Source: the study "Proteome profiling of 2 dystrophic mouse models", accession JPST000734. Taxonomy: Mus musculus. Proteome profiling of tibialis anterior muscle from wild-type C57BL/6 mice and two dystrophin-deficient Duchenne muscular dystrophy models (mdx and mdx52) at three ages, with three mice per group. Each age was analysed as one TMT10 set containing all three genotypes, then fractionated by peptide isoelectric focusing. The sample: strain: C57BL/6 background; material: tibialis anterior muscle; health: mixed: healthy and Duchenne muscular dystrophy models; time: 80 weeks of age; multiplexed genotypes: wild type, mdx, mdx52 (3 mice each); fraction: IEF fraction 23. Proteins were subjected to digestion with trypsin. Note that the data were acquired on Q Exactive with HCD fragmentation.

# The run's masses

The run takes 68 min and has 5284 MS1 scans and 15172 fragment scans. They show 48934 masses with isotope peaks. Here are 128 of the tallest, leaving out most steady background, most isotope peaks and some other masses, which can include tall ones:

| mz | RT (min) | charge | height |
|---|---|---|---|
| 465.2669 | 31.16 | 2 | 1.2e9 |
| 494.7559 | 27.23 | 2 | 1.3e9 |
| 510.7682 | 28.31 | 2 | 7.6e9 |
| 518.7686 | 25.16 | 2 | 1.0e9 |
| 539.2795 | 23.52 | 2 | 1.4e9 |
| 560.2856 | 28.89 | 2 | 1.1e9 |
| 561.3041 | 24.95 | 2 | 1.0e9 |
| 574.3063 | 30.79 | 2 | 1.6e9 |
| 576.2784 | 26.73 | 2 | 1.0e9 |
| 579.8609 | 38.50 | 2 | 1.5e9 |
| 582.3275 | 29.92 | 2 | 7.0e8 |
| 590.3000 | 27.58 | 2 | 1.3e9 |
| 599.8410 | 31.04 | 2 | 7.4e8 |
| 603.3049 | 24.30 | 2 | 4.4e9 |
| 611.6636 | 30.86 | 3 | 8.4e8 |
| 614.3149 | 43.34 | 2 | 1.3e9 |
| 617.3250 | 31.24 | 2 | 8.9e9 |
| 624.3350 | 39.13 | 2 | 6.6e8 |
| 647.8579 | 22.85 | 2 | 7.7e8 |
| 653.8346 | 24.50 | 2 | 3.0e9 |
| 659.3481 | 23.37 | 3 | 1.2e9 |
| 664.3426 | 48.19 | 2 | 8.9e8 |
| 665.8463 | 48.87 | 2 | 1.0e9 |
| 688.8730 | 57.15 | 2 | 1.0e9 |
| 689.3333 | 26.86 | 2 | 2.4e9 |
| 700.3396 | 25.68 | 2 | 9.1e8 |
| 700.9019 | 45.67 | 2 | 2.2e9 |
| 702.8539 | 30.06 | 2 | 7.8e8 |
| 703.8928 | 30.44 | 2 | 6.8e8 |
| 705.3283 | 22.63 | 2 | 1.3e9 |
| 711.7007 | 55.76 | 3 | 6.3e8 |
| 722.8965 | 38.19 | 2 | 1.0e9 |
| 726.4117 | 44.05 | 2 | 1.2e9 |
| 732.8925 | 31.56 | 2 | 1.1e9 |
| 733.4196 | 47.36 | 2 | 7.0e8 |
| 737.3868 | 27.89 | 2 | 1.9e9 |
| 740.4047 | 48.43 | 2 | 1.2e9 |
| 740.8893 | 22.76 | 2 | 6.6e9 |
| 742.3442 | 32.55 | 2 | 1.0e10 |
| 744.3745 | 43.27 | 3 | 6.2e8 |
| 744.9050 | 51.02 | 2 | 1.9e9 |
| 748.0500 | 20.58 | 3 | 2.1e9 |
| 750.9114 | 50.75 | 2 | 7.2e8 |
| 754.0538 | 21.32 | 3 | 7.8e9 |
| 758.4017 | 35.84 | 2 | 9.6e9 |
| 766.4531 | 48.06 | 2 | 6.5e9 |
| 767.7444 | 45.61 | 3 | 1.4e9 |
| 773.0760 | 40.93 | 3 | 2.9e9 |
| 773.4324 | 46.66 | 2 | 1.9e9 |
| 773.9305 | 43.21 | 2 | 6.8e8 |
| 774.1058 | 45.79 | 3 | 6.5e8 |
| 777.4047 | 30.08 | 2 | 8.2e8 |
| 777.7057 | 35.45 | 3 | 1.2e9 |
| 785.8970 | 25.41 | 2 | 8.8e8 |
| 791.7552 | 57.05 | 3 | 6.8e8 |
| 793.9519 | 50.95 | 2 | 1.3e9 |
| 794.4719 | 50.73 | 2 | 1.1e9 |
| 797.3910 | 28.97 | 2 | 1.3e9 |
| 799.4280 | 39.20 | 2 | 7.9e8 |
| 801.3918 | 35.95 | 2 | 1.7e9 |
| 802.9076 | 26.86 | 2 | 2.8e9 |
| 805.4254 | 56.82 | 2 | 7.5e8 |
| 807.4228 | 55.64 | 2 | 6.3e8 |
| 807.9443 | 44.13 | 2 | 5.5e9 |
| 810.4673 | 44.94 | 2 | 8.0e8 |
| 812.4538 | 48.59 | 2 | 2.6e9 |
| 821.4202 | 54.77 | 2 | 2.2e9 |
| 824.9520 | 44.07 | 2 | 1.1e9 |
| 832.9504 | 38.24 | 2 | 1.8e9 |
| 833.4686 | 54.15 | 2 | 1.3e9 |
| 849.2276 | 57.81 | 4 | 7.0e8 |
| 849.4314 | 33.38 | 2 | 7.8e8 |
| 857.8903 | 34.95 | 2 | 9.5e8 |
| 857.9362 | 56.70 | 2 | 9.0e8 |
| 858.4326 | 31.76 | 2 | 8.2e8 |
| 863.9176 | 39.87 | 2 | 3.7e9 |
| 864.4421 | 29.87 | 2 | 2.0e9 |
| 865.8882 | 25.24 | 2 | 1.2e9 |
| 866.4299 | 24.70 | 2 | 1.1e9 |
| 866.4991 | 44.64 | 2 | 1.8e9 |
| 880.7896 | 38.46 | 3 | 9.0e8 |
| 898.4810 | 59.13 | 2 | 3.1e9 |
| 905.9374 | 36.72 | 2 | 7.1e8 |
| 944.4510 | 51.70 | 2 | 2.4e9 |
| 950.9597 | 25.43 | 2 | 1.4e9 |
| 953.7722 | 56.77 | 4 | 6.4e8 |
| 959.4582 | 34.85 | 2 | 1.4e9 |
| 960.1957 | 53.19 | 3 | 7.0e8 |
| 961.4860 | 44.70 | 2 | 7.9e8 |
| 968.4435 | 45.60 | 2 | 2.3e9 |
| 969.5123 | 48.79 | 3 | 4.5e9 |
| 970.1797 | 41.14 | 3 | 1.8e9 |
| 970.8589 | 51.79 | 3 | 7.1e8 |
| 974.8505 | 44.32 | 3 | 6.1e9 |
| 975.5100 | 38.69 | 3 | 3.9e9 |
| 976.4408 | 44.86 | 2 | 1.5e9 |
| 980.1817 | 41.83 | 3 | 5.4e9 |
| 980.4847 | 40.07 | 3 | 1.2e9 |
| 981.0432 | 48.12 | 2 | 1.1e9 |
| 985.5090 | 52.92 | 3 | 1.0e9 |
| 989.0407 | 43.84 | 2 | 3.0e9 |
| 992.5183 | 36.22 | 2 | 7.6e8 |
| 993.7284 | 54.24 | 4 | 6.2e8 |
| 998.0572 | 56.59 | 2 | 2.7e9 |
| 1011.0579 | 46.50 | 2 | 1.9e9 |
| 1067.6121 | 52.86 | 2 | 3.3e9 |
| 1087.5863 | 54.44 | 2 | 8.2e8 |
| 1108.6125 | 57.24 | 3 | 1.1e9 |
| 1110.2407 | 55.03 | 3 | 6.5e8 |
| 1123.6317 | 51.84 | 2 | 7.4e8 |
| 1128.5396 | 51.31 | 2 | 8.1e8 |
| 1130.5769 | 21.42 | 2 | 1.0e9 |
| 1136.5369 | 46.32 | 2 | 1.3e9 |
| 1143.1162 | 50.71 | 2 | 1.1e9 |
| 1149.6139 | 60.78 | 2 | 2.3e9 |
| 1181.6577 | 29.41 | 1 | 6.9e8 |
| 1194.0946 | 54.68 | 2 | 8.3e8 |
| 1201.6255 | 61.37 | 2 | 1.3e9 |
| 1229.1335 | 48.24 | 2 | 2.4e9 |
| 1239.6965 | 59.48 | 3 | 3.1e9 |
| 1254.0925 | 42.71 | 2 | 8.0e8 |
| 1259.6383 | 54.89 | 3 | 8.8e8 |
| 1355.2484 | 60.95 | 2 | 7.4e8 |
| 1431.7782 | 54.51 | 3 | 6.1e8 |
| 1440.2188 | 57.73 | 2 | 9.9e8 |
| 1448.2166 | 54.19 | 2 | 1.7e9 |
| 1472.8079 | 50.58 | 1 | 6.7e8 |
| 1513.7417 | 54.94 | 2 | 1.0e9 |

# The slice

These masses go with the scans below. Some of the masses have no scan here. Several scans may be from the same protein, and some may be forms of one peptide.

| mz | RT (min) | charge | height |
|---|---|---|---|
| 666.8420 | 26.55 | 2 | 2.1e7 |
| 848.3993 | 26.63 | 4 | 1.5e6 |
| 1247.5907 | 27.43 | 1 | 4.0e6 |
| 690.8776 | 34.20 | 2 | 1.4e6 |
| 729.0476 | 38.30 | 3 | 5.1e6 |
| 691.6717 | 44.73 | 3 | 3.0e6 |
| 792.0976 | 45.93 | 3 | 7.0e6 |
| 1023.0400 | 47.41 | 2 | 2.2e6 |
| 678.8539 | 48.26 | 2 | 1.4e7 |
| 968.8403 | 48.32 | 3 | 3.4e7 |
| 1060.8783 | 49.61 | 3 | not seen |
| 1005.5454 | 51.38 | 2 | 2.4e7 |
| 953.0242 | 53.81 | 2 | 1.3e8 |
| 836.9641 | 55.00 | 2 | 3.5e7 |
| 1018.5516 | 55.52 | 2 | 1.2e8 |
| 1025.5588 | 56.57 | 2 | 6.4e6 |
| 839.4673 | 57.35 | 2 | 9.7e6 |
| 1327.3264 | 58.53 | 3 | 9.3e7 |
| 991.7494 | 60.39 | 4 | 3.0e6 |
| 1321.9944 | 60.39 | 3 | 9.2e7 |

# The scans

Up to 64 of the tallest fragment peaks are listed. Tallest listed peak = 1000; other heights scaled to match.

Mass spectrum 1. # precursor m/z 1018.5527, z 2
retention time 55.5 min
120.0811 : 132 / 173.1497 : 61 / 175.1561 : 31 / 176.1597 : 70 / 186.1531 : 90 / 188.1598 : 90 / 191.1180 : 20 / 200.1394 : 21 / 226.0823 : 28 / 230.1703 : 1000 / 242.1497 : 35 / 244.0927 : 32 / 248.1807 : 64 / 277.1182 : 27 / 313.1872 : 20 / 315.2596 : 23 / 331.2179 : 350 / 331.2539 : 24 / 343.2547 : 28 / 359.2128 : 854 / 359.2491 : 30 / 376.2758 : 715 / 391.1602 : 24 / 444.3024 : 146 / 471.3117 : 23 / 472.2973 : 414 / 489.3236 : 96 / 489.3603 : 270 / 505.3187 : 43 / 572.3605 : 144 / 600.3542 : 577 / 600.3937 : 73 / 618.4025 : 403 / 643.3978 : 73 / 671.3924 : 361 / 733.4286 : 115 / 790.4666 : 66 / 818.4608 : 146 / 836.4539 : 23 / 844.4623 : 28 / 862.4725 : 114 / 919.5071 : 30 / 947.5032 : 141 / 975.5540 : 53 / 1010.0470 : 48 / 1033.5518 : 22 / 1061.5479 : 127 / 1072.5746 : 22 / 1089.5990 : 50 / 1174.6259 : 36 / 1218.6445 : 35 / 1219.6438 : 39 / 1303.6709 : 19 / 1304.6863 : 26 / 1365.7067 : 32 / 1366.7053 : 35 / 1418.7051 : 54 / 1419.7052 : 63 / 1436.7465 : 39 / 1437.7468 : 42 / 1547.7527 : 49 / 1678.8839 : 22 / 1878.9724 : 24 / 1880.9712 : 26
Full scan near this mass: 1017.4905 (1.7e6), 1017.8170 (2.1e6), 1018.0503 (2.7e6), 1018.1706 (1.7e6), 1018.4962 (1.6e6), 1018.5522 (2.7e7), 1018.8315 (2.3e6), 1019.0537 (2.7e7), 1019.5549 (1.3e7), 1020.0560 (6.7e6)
Hits:
1) (tmt)-ELQAFENIEDEIK(tmt) (confidence 99%)
Assigned peaks: 376.2758 (y1); 489.3603 (y2); 618.4025 (y3); 733.4286 (y4); 862.4725 (y5); 975.5540 (y6); 1089.5990 (y7); 1218.6445 (y8); 1365.7067 (y9); 1436.7465 (y10); 359.2128 (b1); 472.2973 (b2); 600.3542 (b3); 671.3924 (b4); 818.4608 (b5); 947.5032 (b6); 1061.5479 (b7); 1174.6259 (b8); 1303.6709 (b9); 1418.7051 (b10); 1547.7527 (b11); 359.2491 (y1-NH3); 600.3937 (y3-H2O); 844.4623 (y5-H2O); 1072.5746 (y7-NH3); 331.2179 (a1); 444.3024 (a2); 572.3605 (a3); 643.3978 (a4); 790.4666 (a5); 919.5071 (a6); 1033.5518 (a7); 1010.0470 (prec-NH3^2); 226.0823 (internal EN-H2O); 242.1497 (internal LQ); 244.0927 (internal EN); 277.1182 (internal FE); 313.1872 (internal LQA); 391.1602 (internal FEN); 120.0811 (Imm-F); 230.1703 (intact tag); 1219.6438 (y8 iso1); 1366.7053 (y9 iso1); 1419.7052 (b10 iso1); 1437.7468 (y10 iso1)

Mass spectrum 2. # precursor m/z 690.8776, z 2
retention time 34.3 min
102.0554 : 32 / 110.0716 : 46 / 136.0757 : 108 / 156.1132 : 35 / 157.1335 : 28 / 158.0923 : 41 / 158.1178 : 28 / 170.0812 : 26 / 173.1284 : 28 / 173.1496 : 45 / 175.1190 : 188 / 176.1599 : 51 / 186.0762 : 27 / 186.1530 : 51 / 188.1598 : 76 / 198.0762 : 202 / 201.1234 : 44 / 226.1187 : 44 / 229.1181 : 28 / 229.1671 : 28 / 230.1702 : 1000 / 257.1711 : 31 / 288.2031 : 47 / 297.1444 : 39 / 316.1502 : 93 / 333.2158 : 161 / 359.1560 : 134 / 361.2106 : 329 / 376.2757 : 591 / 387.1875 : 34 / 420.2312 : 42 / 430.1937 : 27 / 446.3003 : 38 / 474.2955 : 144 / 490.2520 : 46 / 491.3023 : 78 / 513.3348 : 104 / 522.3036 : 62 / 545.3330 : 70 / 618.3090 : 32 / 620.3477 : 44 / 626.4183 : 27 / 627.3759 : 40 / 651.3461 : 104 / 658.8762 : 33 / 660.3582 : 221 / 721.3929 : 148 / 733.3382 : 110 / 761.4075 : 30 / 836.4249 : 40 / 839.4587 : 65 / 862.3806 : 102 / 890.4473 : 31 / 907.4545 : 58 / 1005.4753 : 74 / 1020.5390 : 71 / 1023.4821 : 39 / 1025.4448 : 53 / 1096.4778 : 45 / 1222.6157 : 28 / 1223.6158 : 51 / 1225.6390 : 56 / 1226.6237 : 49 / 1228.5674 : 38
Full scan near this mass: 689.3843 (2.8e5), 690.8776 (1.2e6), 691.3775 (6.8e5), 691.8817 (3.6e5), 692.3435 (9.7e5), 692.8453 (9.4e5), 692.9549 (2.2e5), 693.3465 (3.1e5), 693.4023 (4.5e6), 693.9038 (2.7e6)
Hits:
1) (tmt)-MLADTEDK(tmt) (confidence 99%)
Assigned peaks: 376.2757 (y1); 491.3023 (y2); 620.3477 (y3); 721.3929 (y4); 836.4249 (y5); 907.4545 (y6); 1020.5390 (y7); 361.2106 (b1); 474.2955 (b2); 545.3330 (b3); 660.3582 (b4); 761.4075 (b5); 890.4473 (b6); 1005.4753 (b7); 333.2158 (a1); 446.3003 (a2); 102.0554 (Imm-E); 230.1702 (intact tag)

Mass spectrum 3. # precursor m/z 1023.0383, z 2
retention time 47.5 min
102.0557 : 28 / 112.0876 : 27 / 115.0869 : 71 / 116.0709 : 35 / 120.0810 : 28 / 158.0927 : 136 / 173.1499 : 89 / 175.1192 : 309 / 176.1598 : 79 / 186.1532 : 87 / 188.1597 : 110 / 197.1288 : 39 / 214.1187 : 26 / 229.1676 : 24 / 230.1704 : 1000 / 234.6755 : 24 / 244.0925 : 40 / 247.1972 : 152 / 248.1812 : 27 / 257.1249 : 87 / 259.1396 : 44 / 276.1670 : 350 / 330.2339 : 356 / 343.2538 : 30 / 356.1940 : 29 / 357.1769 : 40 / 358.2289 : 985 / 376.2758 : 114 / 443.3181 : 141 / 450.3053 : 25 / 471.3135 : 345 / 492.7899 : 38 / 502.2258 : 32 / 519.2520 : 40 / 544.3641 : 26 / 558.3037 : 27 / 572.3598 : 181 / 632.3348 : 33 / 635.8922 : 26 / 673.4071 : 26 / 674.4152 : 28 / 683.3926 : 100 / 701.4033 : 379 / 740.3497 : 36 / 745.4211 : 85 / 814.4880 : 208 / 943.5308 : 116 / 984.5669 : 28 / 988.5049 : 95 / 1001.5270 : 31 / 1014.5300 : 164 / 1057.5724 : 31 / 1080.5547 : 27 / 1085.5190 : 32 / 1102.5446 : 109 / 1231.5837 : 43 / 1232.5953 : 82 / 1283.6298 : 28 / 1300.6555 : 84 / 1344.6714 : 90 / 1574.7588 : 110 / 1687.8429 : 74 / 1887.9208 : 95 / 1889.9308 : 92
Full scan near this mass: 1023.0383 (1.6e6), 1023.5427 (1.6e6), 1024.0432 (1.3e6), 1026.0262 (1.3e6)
Hits:
1) (tmt)-QITELENGGEILNETR (confidence 99%)
Assigned peaks: 175.1192 (y1); 276.1670 (y2); 519.2520 (y4); 632.3348 (y5); 745.4211 (y6); 988.5049 (y9); 1102.5446 (y10); 1231.5837 (y11); 1344.6714 (y12); 1574.7588 (y14); 1687.8429 (y15); 358.2289 (b1); 471.3135 (b2); 572.3598 (b3); 701.4033 (b4); 814.4880 (b5); 943.5308 (b6); 1057.5724 (b7); 1300.6555 (b10); 158.0927 (y1-NH3); 259.1396 (y2-NH3); 502.2258 (y4-NH3); 1085.5190 (y10-NH3); 683.3926 (b4-H2O); 1283.6298 (b10-NH3); 330.2339 (a1); 443.3181 (a2); 544.3641 (a3); 673.4071 (a4); 1014.5300 (prec-NH3^2); 244.0925 (internal EN); 357.1769 (internal LEN); 102.0557 (Imm-E); 112.0876 (Imm-R-NH3); 230.1704 (intact tag)

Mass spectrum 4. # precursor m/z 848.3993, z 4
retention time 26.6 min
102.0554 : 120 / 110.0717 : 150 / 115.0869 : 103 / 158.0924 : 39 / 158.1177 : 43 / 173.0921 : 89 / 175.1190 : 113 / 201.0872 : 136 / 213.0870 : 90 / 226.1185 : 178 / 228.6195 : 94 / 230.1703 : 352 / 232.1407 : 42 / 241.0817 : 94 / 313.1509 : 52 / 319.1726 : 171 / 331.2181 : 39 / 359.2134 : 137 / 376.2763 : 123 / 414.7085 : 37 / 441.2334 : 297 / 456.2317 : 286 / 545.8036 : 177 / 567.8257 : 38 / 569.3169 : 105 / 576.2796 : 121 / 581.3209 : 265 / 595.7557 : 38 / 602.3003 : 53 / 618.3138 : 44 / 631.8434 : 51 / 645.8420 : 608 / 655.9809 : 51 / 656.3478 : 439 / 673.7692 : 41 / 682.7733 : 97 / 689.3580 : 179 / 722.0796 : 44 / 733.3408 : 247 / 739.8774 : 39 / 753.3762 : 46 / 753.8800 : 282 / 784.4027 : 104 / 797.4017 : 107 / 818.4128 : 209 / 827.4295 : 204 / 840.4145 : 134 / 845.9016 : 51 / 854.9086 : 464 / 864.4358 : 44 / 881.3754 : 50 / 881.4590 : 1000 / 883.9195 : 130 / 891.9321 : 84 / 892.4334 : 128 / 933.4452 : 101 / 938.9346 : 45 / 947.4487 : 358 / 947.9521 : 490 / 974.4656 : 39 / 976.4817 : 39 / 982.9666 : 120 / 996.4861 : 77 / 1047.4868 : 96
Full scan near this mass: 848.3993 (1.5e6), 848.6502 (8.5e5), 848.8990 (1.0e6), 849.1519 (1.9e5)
Hits:
1) (tmt)-EMQDK(tmt)AESESDGQAEETADPQSLHSGR (confidence 99%)
Assigned peaks: 175.1190 (y1); 232.1407 (y2); 319.1726 (y3); 456.2317 (y4); 228.6195 (y4^2); 569.3169 (y5); 656.3478 (y6); 784.4027 (y7); 881.4590 (y8); 441.2334 (y8^2); 996.4861 (y9); 359.2134 (b1); 618.3138 (b3); 733.3408 (b4); 545.8036 (b5^2); 581.3209 (b6^2); 645.8420 (b7^2); 689.3580 (b8^2); 753.8800 (b9^2); 797.4017 (b10^2); 854.9086 (b11^2); 947.4487 (b13^2); 982.9666 (b14^2); 1047.4868 (b15^2); 158.0924 (y1-NH3); 864.4358 (y8-NH3); 576.2796 (y11-NH3^2); 845.9016 (b11-H2O^2); 938.9346 (b13-NH3^2); 331.2181 (a1); 173.0921 (internal TA); 201.0872 (internal AE); 213.0870 (internal DP); 226.1185 (internal PQ); 313.1509 (internal PQS); 102.0554 (Imm-E); 110.0717 (Imm-H); 230.1703 (intact tag); 947.9521 (b13^2 iso1)

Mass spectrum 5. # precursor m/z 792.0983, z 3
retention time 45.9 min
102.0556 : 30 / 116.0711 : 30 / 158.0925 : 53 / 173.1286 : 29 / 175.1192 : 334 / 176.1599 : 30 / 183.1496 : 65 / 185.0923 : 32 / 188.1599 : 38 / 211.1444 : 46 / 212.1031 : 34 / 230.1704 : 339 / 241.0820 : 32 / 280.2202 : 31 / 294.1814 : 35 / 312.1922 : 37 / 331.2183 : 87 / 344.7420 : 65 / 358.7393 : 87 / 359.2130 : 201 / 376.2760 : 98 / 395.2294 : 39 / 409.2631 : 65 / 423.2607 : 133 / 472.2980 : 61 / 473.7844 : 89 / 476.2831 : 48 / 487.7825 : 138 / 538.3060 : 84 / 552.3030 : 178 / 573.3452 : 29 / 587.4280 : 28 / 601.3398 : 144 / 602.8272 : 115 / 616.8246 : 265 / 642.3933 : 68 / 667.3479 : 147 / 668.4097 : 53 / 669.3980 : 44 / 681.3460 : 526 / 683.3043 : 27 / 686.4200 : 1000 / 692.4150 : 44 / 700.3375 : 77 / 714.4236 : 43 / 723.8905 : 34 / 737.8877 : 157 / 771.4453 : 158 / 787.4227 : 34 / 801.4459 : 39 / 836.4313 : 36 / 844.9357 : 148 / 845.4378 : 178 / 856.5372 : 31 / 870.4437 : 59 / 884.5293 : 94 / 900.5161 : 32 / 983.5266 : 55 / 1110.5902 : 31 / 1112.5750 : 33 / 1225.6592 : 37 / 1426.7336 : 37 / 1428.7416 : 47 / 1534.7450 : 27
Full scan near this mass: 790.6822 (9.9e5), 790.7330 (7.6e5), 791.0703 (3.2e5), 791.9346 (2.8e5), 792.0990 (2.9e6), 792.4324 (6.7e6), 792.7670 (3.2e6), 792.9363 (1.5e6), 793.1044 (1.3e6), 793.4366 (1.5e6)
Hits:
1) (tmt)-K(tmt)EEEEEELVDPLTTVR (confidence 99%)
Assigned peaks: 175.1192 (y1); 476.2831 (y4); 686.4200 (y6); 801.4459 (y7); 900.5161 (y8); 587.4280 (b1); 358.7393 (b2^2); 423.2607 (b3^2); 487.7825 (b4^2); 552.3030 (b5^2); 616.8246 (b6^2); 681.3460 (b7^2); 737.8877 (b8^2); 787.4227 (b9^2); 844.9357 (b10^2); 158.0925 (y1-NH3); 668.4097 (y6-H2O); 669.3980 (y6-NH3); 183.1496 (internal PL-CO); 211.1444 (internal PL); 294.1814 (internal PLT-H2O); 312.1922 (internal PLT); 102.0556 (Imm-E); 230.1704 (intact tag); 845.4378 (b10^2 iso1)

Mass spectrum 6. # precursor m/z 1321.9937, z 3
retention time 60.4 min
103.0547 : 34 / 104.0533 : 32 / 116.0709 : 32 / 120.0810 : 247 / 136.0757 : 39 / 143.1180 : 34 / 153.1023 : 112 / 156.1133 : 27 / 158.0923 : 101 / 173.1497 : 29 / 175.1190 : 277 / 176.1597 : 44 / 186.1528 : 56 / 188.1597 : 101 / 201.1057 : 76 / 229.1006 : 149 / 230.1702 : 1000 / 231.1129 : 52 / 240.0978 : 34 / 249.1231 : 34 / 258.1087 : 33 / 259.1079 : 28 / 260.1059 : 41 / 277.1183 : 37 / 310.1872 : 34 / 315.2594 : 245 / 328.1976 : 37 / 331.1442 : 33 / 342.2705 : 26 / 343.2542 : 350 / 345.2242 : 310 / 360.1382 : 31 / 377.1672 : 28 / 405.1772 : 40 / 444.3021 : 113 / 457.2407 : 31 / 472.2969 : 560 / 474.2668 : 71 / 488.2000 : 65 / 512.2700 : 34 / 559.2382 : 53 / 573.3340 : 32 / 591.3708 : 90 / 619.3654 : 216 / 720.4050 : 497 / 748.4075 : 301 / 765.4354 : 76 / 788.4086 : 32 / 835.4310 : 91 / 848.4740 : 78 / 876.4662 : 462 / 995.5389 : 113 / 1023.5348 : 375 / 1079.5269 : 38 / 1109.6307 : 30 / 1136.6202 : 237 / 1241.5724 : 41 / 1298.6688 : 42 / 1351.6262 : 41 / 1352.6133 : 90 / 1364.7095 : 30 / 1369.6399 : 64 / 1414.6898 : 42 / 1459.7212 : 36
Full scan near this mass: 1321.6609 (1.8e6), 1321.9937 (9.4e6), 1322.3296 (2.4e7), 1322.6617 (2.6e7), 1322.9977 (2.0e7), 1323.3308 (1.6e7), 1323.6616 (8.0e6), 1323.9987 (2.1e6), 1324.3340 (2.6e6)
Hits:
1) (tmt)-IEFEQFLPMMQAISNNK(tmt)DQGGYEDFVEGLR (confidence 99%)
Assigned peaks: 175.1190 (y1); 345.2242 (y3); 474.2668 (y4); 573.3340 (y5); 720.4050 (y6); 835.4310 (y7); 1241.5724 (y11); 1369.6399 (y12); 1414.6898 (y23^2); 343.2542 (b1); 472.2969 (b2); 619.3654 (b3); 748.4075 (b4); 876.4662 (b5); 1023.5348 (b6); 1136.6202 (b7); 1364.7095 (b9); 158.0923 (y1-NH3); 328.1976 (y3-NH3); 457.2407 (y4-NH3); 1351.6262 (y12-H2O); 1352.6133 (y12-NH3); 315.2594 (a1); 444.3021 (a2); 591.3708 (a3); 848.4740 (a5); 995.5389 (a6); 201.1057 (internal PM-CO); 229.1006 (internal PM); 240.0978 (internal EQ-H2O); 249.1231 (internal EF-CO); 258.1087 (internal EQ); 259.1079 (internal EF-H2O); 260.1059 (internal MQ); 277.1183 (internal EF); 331.1442 (internal MQA); 360.1382 (internal PMM); 405.1772 (internal FEQ); 488.2000 (internal PMMQ); 559.2382 (internal PMMQA); 104.0533 (Imm-M); 120.0810 (Imm-F); 136.0757 (Imm-Y); 230.1702 (intact tag)

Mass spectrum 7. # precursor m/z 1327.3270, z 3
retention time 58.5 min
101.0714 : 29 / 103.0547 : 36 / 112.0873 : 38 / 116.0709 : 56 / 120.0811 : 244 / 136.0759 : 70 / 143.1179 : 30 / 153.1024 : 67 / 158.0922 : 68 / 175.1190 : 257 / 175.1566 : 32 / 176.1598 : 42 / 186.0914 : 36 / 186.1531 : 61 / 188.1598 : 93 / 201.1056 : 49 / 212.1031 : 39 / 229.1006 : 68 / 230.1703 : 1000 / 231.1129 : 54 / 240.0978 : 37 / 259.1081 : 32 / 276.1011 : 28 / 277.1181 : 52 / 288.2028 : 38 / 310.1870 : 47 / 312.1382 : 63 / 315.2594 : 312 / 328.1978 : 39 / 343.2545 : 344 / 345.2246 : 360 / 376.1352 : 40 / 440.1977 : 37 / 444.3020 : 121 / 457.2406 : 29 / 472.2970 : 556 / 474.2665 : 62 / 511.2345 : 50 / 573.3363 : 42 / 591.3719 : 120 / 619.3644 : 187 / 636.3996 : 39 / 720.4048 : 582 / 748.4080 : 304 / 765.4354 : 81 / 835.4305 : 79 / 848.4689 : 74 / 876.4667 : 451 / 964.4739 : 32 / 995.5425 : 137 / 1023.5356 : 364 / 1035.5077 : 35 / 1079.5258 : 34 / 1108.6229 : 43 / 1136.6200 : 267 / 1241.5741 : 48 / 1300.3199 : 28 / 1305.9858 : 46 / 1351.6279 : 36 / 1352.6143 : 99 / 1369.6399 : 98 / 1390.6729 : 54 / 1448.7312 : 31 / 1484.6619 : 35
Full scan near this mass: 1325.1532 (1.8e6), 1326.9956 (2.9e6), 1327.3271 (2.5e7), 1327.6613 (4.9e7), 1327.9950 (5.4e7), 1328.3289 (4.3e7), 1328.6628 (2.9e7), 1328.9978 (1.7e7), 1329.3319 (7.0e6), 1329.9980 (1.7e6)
Compared with scan 6, the neutral mass is about 16.00 Da heavier. The peaks in common include that scan's y1, y3, y4, y5, y6, y7, y11 and y12.
Hits:
1) (tmt)-IEFEQFLPM(ox)MQAISNNK(tmt)DQGGYEDFVEGLR (confidence 60%)
2) (tmt)-IEFEQFLPMM(ox)QAISNNK(tmt)DQGGYEDFVEGLR (confidence 40%)
Assigned peaks under the best match: 175.1190 (y1); 288.2028 (y2); 345.2246 (y3); 474.2665 (y4); 573.3363 (y5); 720.4048 (y6); 835.4305 (y7); 964.4739 (y8); 1241.5741 (y11); 1369.6399 (y12); 1484.6619 (y13); 1035.5077 (y16^2); 343.2545 (b1); 472.2970 (b2); 619.3644 (b3); 748.4080 (b4); 876.4667 (b5); 1023.5356 (b6); 1136.6200 (b7); 158.0922 (y1-NH3); 328.1978 (y3-NH3); 457.2406 (y4-NH3); 1351.6279 (y12-H2O); 1352.6143 (y12-NH3); 315.2594 (a1); 444.3020 (a2); 591.3719 (a3); 848.4689 (a5); 995.5425 (a6); 1108.6229 (a7); 1305.9858 (prec-CH4SO^3); 259.1081 (internal EF-H2O); 277.1181 (internal EF); 376.1352 (internal PM(ox)M); 101.0714 (Imm-Q); 112.0873 (Imm-R-NH3); 120.0811 (Imm-F); 136.0759 (Imm-Y); 230.1703 (intact tag)

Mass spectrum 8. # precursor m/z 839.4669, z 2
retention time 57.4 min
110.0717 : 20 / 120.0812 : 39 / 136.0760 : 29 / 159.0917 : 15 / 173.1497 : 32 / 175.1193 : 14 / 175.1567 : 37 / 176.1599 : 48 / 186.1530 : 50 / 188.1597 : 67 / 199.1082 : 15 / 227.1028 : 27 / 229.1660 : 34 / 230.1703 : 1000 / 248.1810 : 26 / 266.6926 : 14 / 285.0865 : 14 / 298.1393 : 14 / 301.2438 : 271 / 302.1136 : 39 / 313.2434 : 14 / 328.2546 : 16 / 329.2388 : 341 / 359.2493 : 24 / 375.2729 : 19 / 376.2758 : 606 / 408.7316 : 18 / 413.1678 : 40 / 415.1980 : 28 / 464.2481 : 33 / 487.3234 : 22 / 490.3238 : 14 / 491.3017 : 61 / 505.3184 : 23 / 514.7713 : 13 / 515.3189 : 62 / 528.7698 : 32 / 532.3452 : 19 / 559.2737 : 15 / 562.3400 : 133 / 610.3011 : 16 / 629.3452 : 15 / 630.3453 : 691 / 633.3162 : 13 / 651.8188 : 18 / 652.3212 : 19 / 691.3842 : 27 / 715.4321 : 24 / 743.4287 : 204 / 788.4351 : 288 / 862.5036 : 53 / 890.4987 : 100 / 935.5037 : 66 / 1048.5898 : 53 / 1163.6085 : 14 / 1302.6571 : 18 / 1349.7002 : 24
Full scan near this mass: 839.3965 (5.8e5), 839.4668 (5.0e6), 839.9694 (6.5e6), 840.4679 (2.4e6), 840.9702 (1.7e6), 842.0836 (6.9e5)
Hits:
1) (tmt)-VWDLFPEADK(tmt) (confidence 99%)
Assigned peaks: 376.2758 (y1); 491.3017 (y2); 562.3400 (y3); 691.3842 (y4); 788.4351 (y5); 935.5037 (y6); 1048.5898 (y7); 1163.6085 (y8); 1349.7002 (y9); 329.2388 (b1); 515.3189 (b2); 630.3453 (b3); 743.4287 (b4); 890.4987 (b5); 1302.6571 (b9); 359.2493 (y1-NH3); 301.2438 (a1); 487.3234 (a2); 715.4321 (a4); 862.5036 (a5); 199.1082 (internal PE-CO); 227.1028 (internal PE); 298.1393 (internal PEA); 302.1136 (internal WD); 413.1678 (internal PEAD); 415.1980 (internal WDL); 120.0812 (Imm-F); 159.0917 (Imm-W); 230.1703 (intact tag)

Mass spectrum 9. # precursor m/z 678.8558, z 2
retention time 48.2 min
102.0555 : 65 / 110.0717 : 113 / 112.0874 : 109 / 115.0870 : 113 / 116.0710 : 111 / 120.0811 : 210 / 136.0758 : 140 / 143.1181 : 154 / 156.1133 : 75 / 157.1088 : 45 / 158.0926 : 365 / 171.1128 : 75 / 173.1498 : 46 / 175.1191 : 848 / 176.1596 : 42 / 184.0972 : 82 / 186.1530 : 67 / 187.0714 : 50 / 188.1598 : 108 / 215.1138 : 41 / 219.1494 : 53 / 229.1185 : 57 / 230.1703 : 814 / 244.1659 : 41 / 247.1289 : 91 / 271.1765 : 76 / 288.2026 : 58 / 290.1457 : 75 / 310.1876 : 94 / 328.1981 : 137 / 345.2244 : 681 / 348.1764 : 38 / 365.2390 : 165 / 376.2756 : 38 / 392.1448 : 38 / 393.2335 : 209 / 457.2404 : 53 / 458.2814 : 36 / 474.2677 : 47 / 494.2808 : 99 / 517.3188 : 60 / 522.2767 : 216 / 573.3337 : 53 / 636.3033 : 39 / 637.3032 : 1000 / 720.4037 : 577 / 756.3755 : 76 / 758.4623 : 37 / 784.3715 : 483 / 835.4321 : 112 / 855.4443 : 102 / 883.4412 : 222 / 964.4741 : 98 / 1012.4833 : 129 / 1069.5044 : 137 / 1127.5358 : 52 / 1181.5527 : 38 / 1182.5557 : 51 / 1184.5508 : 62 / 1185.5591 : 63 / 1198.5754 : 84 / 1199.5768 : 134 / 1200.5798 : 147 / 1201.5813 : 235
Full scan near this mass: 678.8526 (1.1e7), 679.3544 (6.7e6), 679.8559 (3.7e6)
Relative to scan 6, the neutral mass is about 2607.26 Da lighter. The peaks in common include that scan's y1, y3, y4, y5, y6 and y7.
Hits:
1) (tmt)-YEDFVEGLR (confidence 99%)
Assigned peaks: 175.1191 (y1); 288.2026 (y2); 345.2244 (y3); 474.2677 (y4); 573.3337 (y5); 720.4037 (y6); 835.4321 (y7); 964.4741 (y8); 393.2335 (b1); 522.2767 (b2); 637.3032 (b3); 784.3715 (b4); 883.4412 (b5); 1012.4833 (b6); 1069.5044 (b7); 157.1088 (y1-H2O); 158.0926 (y1-NH3); 271.1765 (y2-NH3); 328.1981 (y3-NH3); 457.2404 (y4-NH3); 365.2390 (a1); 494.2808 (a2); 756.3755 (a4); 855.4443 (a5); 143.1181 (internal GL-CO); 171.1128 (internal GL); 187.0714 (internal EG); 229.1185 (internal VE); 392.1448 (internal EDF); 102.0555 (Imm-E); 112.0874 (Imm-R-NH3); 120.0811 (Imm-F); 136.0758 (Imm-Y); 230.1703 (intact tag)

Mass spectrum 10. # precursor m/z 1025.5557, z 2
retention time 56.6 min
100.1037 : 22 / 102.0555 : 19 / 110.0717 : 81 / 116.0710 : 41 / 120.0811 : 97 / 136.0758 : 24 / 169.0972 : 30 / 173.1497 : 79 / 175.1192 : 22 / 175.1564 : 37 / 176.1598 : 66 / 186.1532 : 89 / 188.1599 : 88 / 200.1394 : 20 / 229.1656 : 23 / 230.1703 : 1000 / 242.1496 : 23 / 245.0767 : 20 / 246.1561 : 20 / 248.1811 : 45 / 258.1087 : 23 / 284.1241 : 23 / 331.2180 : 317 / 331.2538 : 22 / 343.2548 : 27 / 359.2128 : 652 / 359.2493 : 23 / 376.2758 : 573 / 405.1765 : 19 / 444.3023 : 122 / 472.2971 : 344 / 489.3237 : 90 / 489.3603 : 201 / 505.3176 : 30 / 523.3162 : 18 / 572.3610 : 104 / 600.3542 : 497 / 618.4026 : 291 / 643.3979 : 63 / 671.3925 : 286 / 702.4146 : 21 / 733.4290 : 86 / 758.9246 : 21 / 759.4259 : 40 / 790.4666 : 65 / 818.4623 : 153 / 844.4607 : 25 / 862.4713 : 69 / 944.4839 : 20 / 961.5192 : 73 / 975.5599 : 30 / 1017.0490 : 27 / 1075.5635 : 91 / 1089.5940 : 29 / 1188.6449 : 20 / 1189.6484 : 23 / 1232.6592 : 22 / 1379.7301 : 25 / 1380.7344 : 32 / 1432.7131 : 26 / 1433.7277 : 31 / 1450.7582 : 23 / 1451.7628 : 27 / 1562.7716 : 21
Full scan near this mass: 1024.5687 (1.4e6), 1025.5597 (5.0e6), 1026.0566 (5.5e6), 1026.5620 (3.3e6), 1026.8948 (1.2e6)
Relative to scan 1, this peptide measures about 14.01 Da heavier. Recurring here: scan 1's b5, y1, y2, y3, y4, y5, y6 and y7. Moved by the same mass: that scan's b6 to 961.5192, b7 to 1075.5635, b8 to 1188.6449, b10 to 1432.7131, y8 to 1232.6592.
Hits:
1) (tmt)-ELQAFE(me)NIEDEIK(tmt) (confidence 90%)
Assigned peaks: 376.2758 (y1); 489.3603 (y2); 618.4026 (y3); 733.4290 (y4); 862.4713 (y5); 975.5599 (y6); 1089.5940 (y7); 1232.6592 (y8); 1379.7301 (y9); 1450.7582 (y10); 359.2128 (b1); 472.2971 (b2); 600.3542 (b3); 671.3925 (b4); 818.4623 (b5); 961.5192 (b6); 1075.5635 (b7); 1188.6449 (b8); 1432.7131 (b10); 359.2493 (y1-NH3); 844.4607 (y5-H2O); 1433.7277 (y10-NH3); 944.4839 (b6-NH3); 331.2180 (a1); 444.3023 (a2); 572.3610 (a3); 643.3979 (a4); 790.4666 (a5); 1017.0490 (prec-NH3^2); 242.1496 (internal LQ); 245.0767 (internal ED); 258.1087 (internal E(me)N); 405.1765 (internal FE(me)N); 102.0555 (Imm-E); 120.0811 (Imm-F); 230.1703 (intact tag); 1189.6484 (b8 iso1); 1380.7344 (y9 iso1); 1451.7628 (y10 iso1)

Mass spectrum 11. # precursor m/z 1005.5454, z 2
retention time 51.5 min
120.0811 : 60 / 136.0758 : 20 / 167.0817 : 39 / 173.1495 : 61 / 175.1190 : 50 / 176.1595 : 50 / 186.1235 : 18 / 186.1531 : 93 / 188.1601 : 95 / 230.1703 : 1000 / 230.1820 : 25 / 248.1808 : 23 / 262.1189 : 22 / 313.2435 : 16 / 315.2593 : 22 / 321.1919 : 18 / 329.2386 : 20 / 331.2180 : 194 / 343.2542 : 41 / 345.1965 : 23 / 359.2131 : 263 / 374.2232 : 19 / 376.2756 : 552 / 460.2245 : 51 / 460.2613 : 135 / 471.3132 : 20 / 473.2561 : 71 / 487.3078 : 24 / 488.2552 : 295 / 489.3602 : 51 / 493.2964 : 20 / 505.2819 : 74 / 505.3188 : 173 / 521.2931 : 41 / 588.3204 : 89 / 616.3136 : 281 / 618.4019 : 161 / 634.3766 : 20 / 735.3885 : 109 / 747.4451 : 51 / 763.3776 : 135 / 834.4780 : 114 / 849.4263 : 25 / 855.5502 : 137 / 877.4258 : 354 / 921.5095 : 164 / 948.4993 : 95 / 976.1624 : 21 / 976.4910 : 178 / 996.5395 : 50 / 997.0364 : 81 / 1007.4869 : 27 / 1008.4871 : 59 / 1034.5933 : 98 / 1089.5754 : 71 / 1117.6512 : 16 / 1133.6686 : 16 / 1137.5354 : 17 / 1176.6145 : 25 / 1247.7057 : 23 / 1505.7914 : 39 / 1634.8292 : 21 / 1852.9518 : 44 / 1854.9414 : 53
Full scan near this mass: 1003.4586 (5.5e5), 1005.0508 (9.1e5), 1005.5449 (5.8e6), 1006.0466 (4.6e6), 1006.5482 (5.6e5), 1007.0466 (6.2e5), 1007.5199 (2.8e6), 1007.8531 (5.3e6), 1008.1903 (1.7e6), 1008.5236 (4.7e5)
Hits:
1) (tmt)-EEQFNVLSSELEK(tmt) (confidence 99%)
Assigned peaks: 376.2756 (y1); 505.3188 (y2); 618.4019 (y3); 747.4451 (y4); 834.4780 (y5); 921.5095 (y6); 1034.5933 (y7); 1133.6686 (y8); 1247.7057 (y9); 359.2131 (b1); 488.2552 (b2); 616.3136 (b3); 763.3776 (b4); 877.4258 (b5); 976.4910 (b6); 1089.5754 (b7); 1176.6145 (b8); 487.3078 (y2-H2O); 331.2180 (a1); 460.2613 (a2); 588.3204 (a3); 735.3885 (a4); 849.4263 (a5); 948.4993 (a6); 996.5395 (prec-H2O^2); 997.0364 (prec-NH3^2); 262.1189 (internal FN); 120.0811 (Imm-F); 230.1703 (intact tag)

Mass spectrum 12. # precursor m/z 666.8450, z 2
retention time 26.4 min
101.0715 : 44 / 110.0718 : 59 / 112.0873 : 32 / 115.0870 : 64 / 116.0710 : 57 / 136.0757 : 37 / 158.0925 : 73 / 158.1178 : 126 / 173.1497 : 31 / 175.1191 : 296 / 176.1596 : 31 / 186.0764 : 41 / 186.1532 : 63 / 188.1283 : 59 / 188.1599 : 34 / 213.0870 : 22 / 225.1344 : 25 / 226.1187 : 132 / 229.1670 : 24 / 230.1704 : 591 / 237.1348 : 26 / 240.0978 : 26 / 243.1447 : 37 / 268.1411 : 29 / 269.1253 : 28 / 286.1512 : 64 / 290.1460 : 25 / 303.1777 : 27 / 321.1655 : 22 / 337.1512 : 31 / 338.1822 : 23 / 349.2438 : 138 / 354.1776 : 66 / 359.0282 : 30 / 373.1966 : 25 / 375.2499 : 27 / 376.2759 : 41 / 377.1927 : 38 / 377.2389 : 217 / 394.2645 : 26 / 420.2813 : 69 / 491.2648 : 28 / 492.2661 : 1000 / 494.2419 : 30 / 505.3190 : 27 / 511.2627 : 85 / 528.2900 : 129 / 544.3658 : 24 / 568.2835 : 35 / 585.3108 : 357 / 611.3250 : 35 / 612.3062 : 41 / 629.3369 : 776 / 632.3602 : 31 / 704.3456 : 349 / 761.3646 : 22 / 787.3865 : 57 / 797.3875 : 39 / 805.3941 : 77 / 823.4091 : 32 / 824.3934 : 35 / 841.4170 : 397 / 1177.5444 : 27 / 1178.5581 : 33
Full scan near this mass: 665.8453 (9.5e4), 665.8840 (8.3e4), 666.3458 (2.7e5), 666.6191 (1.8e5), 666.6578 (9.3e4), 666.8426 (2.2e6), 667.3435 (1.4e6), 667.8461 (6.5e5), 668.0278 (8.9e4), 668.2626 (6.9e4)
Hits:
1) (tmt)-FDPDTPQQR (confidence 99%)
Assigned peaks: 175.1191 (y1); 303.1777 (y2); 528.2900 (y4); 629.3369 (y5); 841.4170 (y7); 377.2389 (b1); 492.2661 (b2); 704.3456 (b4); 805.3941 (b5); 158.0925 (y1-NH3); 286.1512 (y2-NH3); 511.2627 (y4-NH3); 611.3250 (y5-H2O); 612.3062 (y5-NH3); 823.4091 (y7-H2O); 824.3934 (y7-NH3); 787.3865 (b5-H2O); 349.2438 (a1); 213.0870 (internal DP); 226.1187 (internal PQ); 354.1776 (internal PQQ); 101.0715 (Imm-Q); 112.0873 (Imm-R-NH3); 230.1704 (intact tag)

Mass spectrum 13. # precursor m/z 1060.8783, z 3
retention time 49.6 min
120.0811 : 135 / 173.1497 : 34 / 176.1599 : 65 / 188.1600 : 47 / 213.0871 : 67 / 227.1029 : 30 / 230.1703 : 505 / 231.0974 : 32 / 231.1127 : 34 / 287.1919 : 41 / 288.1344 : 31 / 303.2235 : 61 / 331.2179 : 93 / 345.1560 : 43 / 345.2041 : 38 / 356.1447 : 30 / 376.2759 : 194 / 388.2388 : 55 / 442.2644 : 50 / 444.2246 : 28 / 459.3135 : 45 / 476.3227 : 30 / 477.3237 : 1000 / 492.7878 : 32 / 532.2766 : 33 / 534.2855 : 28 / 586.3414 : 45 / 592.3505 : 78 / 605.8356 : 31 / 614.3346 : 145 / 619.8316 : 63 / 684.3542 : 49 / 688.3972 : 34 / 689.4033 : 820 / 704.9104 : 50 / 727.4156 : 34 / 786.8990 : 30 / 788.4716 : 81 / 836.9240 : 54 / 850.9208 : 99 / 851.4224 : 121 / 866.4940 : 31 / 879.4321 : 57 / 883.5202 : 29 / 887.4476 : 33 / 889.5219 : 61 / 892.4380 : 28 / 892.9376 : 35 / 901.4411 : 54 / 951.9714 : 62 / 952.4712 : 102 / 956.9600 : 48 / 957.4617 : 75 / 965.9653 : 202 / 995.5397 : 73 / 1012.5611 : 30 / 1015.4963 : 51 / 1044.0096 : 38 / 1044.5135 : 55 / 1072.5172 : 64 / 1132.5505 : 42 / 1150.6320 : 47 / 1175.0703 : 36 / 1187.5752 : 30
Hits:
1) (tmt)-TGPEIREPEEFGETEVGGFTVPDTK(tmt) selected as M+1 (confidence 99%)
Assigned peaks: 376.2759 (y1); 477.3237 (y2); 592.3505 (y3); 689.4033 (y4); 345.2041 (y4^2); 788.4716 (y5); 889.5219 (y6); 1150.6320 (y9); 331.2179 (b1); 388.2388 (b2); 614.3346 (b4); 727.4156 (b5); 883.5202 (b6); 442.2644 (b6^2); 1012.5611 (b7); 619.8316 (b9^2); 684.3542 (b10^2); 850.9208 (b13^2); 901.4411 (b14^2); 965.9653 (b15^2); 1015.4963 (b16^2); 1044.0096 (b17^2); 1072.5172 (b18^2); 459.3135 (y2-H2O); 866.4940 (b6-NH3); 995.5397 (b7-NH3); 892.4380 (b14-H2O^2); 892.9376 (b14-NH3^2); 956.9600 (b15-H2O^2); 1187.5752 (b20-H2O^2); 303.2235 (a1); 586.3414 (a4); 213.0871 (internal PD); 227.1029 (internal PE); 231.0974 (internal ET); 356.1447 (internal EPE); 120.0811 (Imm-F); 230.1703 (intact tag); 851.4224 (b13^2 iso1); 957.4617 (b15-H2O^2 iso1); 1044.5135 (b17^2 iso1)

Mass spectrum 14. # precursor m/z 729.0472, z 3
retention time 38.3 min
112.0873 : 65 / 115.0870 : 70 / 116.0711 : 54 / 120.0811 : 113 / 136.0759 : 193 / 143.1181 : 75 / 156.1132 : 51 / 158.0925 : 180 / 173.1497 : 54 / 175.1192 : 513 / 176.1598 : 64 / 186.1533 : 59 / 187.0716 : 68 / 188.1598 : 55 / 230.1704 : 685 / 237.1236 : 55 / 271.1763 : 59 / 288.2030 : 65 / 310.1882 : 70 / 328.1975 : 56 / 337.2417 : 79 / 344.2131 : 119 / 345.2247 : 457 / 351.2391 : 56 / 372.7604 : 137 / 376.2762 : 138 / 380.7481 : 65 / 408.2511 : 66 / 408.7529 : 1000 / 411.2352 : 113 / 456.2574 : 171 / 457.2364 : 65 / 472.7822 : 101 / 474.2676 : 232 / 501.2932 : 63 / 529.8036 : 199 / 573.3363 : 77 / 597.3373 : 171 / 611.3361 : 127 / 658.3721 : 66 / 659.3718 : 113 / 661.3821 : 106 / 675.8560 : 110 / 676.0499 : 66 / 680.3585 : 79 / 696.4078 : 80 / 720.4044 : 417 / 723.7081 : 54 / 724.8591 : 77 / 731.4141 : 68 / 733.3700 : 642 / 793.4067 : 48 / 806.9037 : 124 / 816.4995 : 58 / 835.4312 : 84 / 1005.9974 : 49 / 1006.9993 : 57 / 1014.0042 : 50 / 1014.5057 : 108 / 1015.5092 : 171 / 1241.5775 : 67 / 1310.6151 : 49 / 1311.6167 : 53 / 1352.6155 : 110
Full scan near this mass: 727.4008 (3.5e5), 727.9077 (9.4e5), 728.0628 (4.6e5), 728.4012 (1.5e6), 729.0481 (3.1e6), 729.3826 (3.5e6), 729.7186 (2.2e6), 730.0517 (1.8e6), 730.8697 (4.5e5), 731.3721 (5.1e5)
Compared with scan 9, this peptide measures about 828.42 Da heavier. Recurring here: scan 9's y1, y2, y3, y4, y5, y6 and y7.
Hits:
1) (tmt)-NK(tmt)DQGGYEDFVEGLR (confidence 99%)
Assigned peaks: 175.1192 (y1); 288.2030 (y2); 345.2247 (y3); 474.2676 (y4); 573.3363 (y5); 720.4044 (y6); 835.4312 (y7); 1241.5775 (y11); 344.2131 (b1); 351.2391 (b2^2); 816.4995 (b3); 408.7529 (b3^2); 472.7822 (b4^2); 501.2932 (b5^2); 529.8036 (b6^2); 611.3361 (b7^2); 675.8560 (b8^2); 733.3700 (b9^2); 806.9037 (b10^2); 158.0925 (y1-NH3); 271.1763 (y2-NH3); 328.1975 (y3-NH3); 456.2574 (y4-H2O); 457.2364 (y4-NH3); 1352.6155 (y12-NH3); 724.8591 (b9-NH3^2); 187.0716 (internal EG); 658.3721 (internal K(tmt)DQG); 112.0873 (Imm-R-NH3); 120.0811 (Imm-F); 136.0759 (Imm-Y); 230.1704 (intact tag)

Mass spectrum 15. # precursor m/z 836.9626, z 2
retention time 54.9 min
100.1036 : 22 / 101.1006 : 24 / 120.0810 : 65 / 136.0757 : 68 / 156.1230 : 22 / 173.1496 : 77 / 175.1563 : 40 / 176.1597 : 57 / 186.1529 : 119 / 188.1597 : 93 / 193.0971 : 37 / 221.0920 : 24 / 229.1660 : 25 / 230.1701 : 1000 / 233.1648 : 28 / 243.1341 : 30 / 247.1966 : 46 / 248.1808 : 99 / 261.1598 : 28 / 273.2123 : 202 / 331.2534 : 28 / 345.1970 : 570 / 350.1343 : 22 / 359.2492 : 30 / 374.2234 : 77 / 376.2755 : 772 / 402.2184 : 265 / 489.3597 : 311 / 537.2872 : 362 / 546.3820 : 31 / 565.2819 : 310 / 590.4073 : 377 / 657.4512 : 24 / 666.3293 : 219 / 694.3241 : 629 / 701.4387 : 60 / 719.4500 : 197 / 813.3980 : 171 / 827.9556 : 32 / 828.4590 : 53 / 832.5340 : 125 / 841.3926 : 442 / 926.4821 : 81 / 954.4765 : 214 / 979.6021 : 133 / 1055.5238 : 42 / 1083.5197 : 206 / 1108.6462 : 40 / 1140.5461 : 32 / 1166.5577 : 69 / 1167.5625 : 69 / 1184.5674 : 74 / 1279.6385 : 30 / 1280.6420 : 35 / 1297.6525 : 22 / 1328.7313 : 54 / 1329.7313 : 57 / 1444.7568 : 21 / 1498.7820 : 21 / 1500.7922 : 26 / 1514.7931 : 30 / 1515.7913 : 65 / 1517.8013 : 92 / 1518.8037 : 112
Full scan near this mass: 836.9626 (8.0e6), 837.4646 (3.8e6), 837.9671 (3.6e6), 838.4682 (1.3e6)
Hits:
1) (tmt)-DGYEFLETLK(tmt) (confidence 99%)
Assigned peaks: 376.2755 (y1); 489.3597 (y2); 590.4073 (y3); 719.4500 (y4); 832.5340 (y5); 979.6021 (y6); 1108.6462 (y7); 1328.7313 (y9); 345.1970 (b1); 402.2184 (b2); 565.2819 (b3); 694.3241 (b4); 841.3926 (b5); 954.4765 (b6); 1083.5197 (b7); 1184.5674 (b8); 1297.6525 (b9); 359.2492 (y1-NH3); 701.4387 (y4-H2O); 1166.5577 (b8-H2O); 1279.6385 (b9-H2O); 374.2234 (a2); 537.2872 (a3); 666.3293 (a4); 813.3980 (a5); 926.4821 (a6); 1055.5238 (a7); 827.9556 (prec-H2O^2); 193.0971 (internal GY-CO); 221.0920 (internal GY); 233.1648 (internal FL-CO); 243.1341 (internal LE); 261.1598 (internal FL); 350.1343 (internal GYE); 120.0810 (Imm-F); 136.0757 (Imm-Y); 230.1701 (intact tag); 828.4590 (prec-H2O^2 iso1); 1167.5625 (b8-H2O iso1); 1280.6420 (b9-H2O iso1); 1329.7313 (y9 iso1)

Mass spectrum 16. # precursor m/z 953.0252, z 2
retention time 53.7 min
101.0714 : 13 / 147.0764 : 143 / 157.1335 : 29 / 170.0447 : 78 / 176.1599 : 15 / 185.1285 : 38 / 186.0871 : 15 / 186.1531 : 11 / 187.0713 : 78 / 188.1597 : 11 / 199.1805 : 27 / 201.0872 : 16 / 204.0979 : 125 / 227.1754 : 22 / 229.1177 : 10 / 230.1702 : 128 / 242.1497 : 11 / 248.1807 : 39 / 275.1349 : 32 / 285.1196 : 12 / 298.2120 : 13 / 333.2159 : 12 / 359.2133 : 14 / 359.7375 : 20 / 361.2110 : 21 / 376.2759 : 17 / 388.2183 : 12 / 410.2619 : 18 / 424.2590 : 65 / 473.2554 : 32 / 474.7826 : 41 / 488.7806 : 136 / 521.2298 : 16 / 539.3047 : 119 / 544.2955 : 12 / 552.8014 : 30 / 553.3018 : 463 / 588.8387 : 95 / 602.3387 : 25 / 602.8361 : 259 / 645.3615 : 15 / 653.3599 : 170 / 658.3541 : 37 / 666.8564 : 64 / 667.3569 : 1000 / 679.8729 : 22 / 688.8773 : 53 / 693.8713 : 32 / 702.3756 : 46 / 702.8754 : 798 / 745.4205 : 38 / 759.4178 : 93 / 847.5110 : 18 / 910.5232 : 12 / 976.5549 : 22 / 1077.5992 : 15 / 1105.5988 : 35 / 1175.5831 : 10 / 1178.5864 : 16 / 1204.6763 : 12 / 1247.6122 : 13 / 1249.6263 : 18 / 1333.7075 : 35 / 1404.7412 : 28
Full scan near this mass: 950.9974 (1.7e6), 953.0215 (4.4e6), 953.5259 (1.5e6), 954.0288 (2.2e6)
Hits:
1) (tmt)-MK(tmt)EEEVEALLAGQ (confidence 99%)
Assigned peaks: 147.0764 (y1); 204.0979 (y2); 275.1349 (y3); 388.2183 (y4); 361.2110 (b1); 847.5110 (b3); 976.5549 (b4); 1105.5988 (b5); 602.8361 (b6^2); 1333.7075 (b7); 667.3569 (b7^2); 1404.7412 (b8); 702.8754 (b8^2); 759.4178 (b9^2); 186.0871 (y2-H2O); 187.0713 (y2-NH3); 658.3541 (b7-H2O^2); 693.8713 (b8-H2O^2); 333.2159 (a1); 1077.5992 (a5); 157.1335 (internal AL-CO); 185.1285 (internal AL); 199.1805 (internal LL-CO); 201.0872 (internal EA); 227.1754 (internal LL); 229.1177 (internal EV); 242.1497 (internal LAG); 298.2120 (internal ALL); 101.0714 (Imm-Q); 230.1702 (intact tag)

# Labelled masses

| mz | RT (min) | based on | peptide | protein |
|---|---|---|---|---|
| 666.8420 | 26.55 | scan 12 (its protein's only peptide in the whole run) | (tmt)-FDPDTPQQR | Cyp4f39 (rests on one peptide) |
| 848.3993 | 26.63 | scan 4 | (tmt)-EMQDK(tmt)AESESDGQAEETADPQSLHSGR | Eif4g3 |
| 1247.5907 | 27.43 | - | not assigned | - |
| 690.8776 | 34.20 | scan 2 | (tmt)-MLADTEDK(tmt) | Clip1 |
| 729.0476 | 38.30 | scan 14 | (tmt)-NK(tmt)DQGGYEDFVEGLR | Myl1 |
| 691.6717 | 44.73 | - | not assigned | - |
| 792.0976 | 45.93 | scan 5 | (tmt)-K(tmt)EEEEEELVDPLTTVR | Uqcrh |
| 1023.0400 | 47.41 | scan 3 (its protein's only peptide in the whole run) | (tmt)-QITELENGGEILNETR | Gatb (rests on one peptide) |
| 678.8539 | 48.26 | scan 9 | (tmt)-YEDFVEGLR | Myl1 (or a close relative) |
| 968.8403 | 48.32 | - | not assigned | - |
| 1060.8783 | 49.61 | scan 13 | (tmt)-TGPEIREPEEFGETEVGGFTVPDTK(tmt) selected as M+1 | Ehbp1l1 |
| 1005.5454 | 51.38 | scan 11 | (tmt)-EEQFNVLSSELEK(tmt) | Clip1 |
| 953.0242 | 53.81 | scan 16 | (tmt)-MK(tmt)EEEVEALLAGQ | Myl1 |
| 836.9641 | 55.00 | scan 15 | (tmt)-DGYEFLETLK(tmt) | Casq1 |
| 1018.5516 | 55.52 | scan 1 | (tmt)-ELQAFENIEDEIK(tmt) | Casq1 |
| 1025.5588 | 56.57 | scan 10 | (tmt)-ELQAFE(me)NIEDEIK(tmt) | Casq1 |
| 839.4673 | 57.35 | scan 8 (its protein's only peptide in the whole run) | (tmt)-VWDLFPEADK(tmt) | Eif3c (rests on one peptide) |
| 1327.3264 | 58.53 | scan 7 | (tmt)-IEFEQFLPM(ox)MQAISNNK(tmt)DQGGYEDFVEGLR (site uncertain) | Myl1 |
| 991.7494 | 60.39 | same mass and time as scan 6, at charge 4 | (tmt)-IEFEQFLPMMQAISNNK(tmt)DQGGYEDFVEGLR | Myl1 |
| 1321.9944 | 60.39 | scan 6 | (tmt)-IEFEQFLPMMQAISNNK(tmt)DQGGYEDFVEGLR | Myl1 |

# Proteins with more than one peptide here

- Scans 1, 10 and 15: 2 peptides of Calsequestrin-1 (Casq1, O09165). These scans cover residues 169-181 and 295-304 of its 405 residues.
- Scans 2 and 11: 2 peptides of CAP-Gly domain-containing linker protein 1 (Clip1, Q922J3). These scans cover residues 838-850 and 1003-1010 of its 1391 residues.
- Scans 6, 7, 9, 14 and 16: 4 peptides of Myosin light chain 1/3, skeletal muscle isoform (Myl1, P05977). These scans cover residues 102-131 and 157-169 of its 188 residues. 1 of the peptides could also come from a close relative.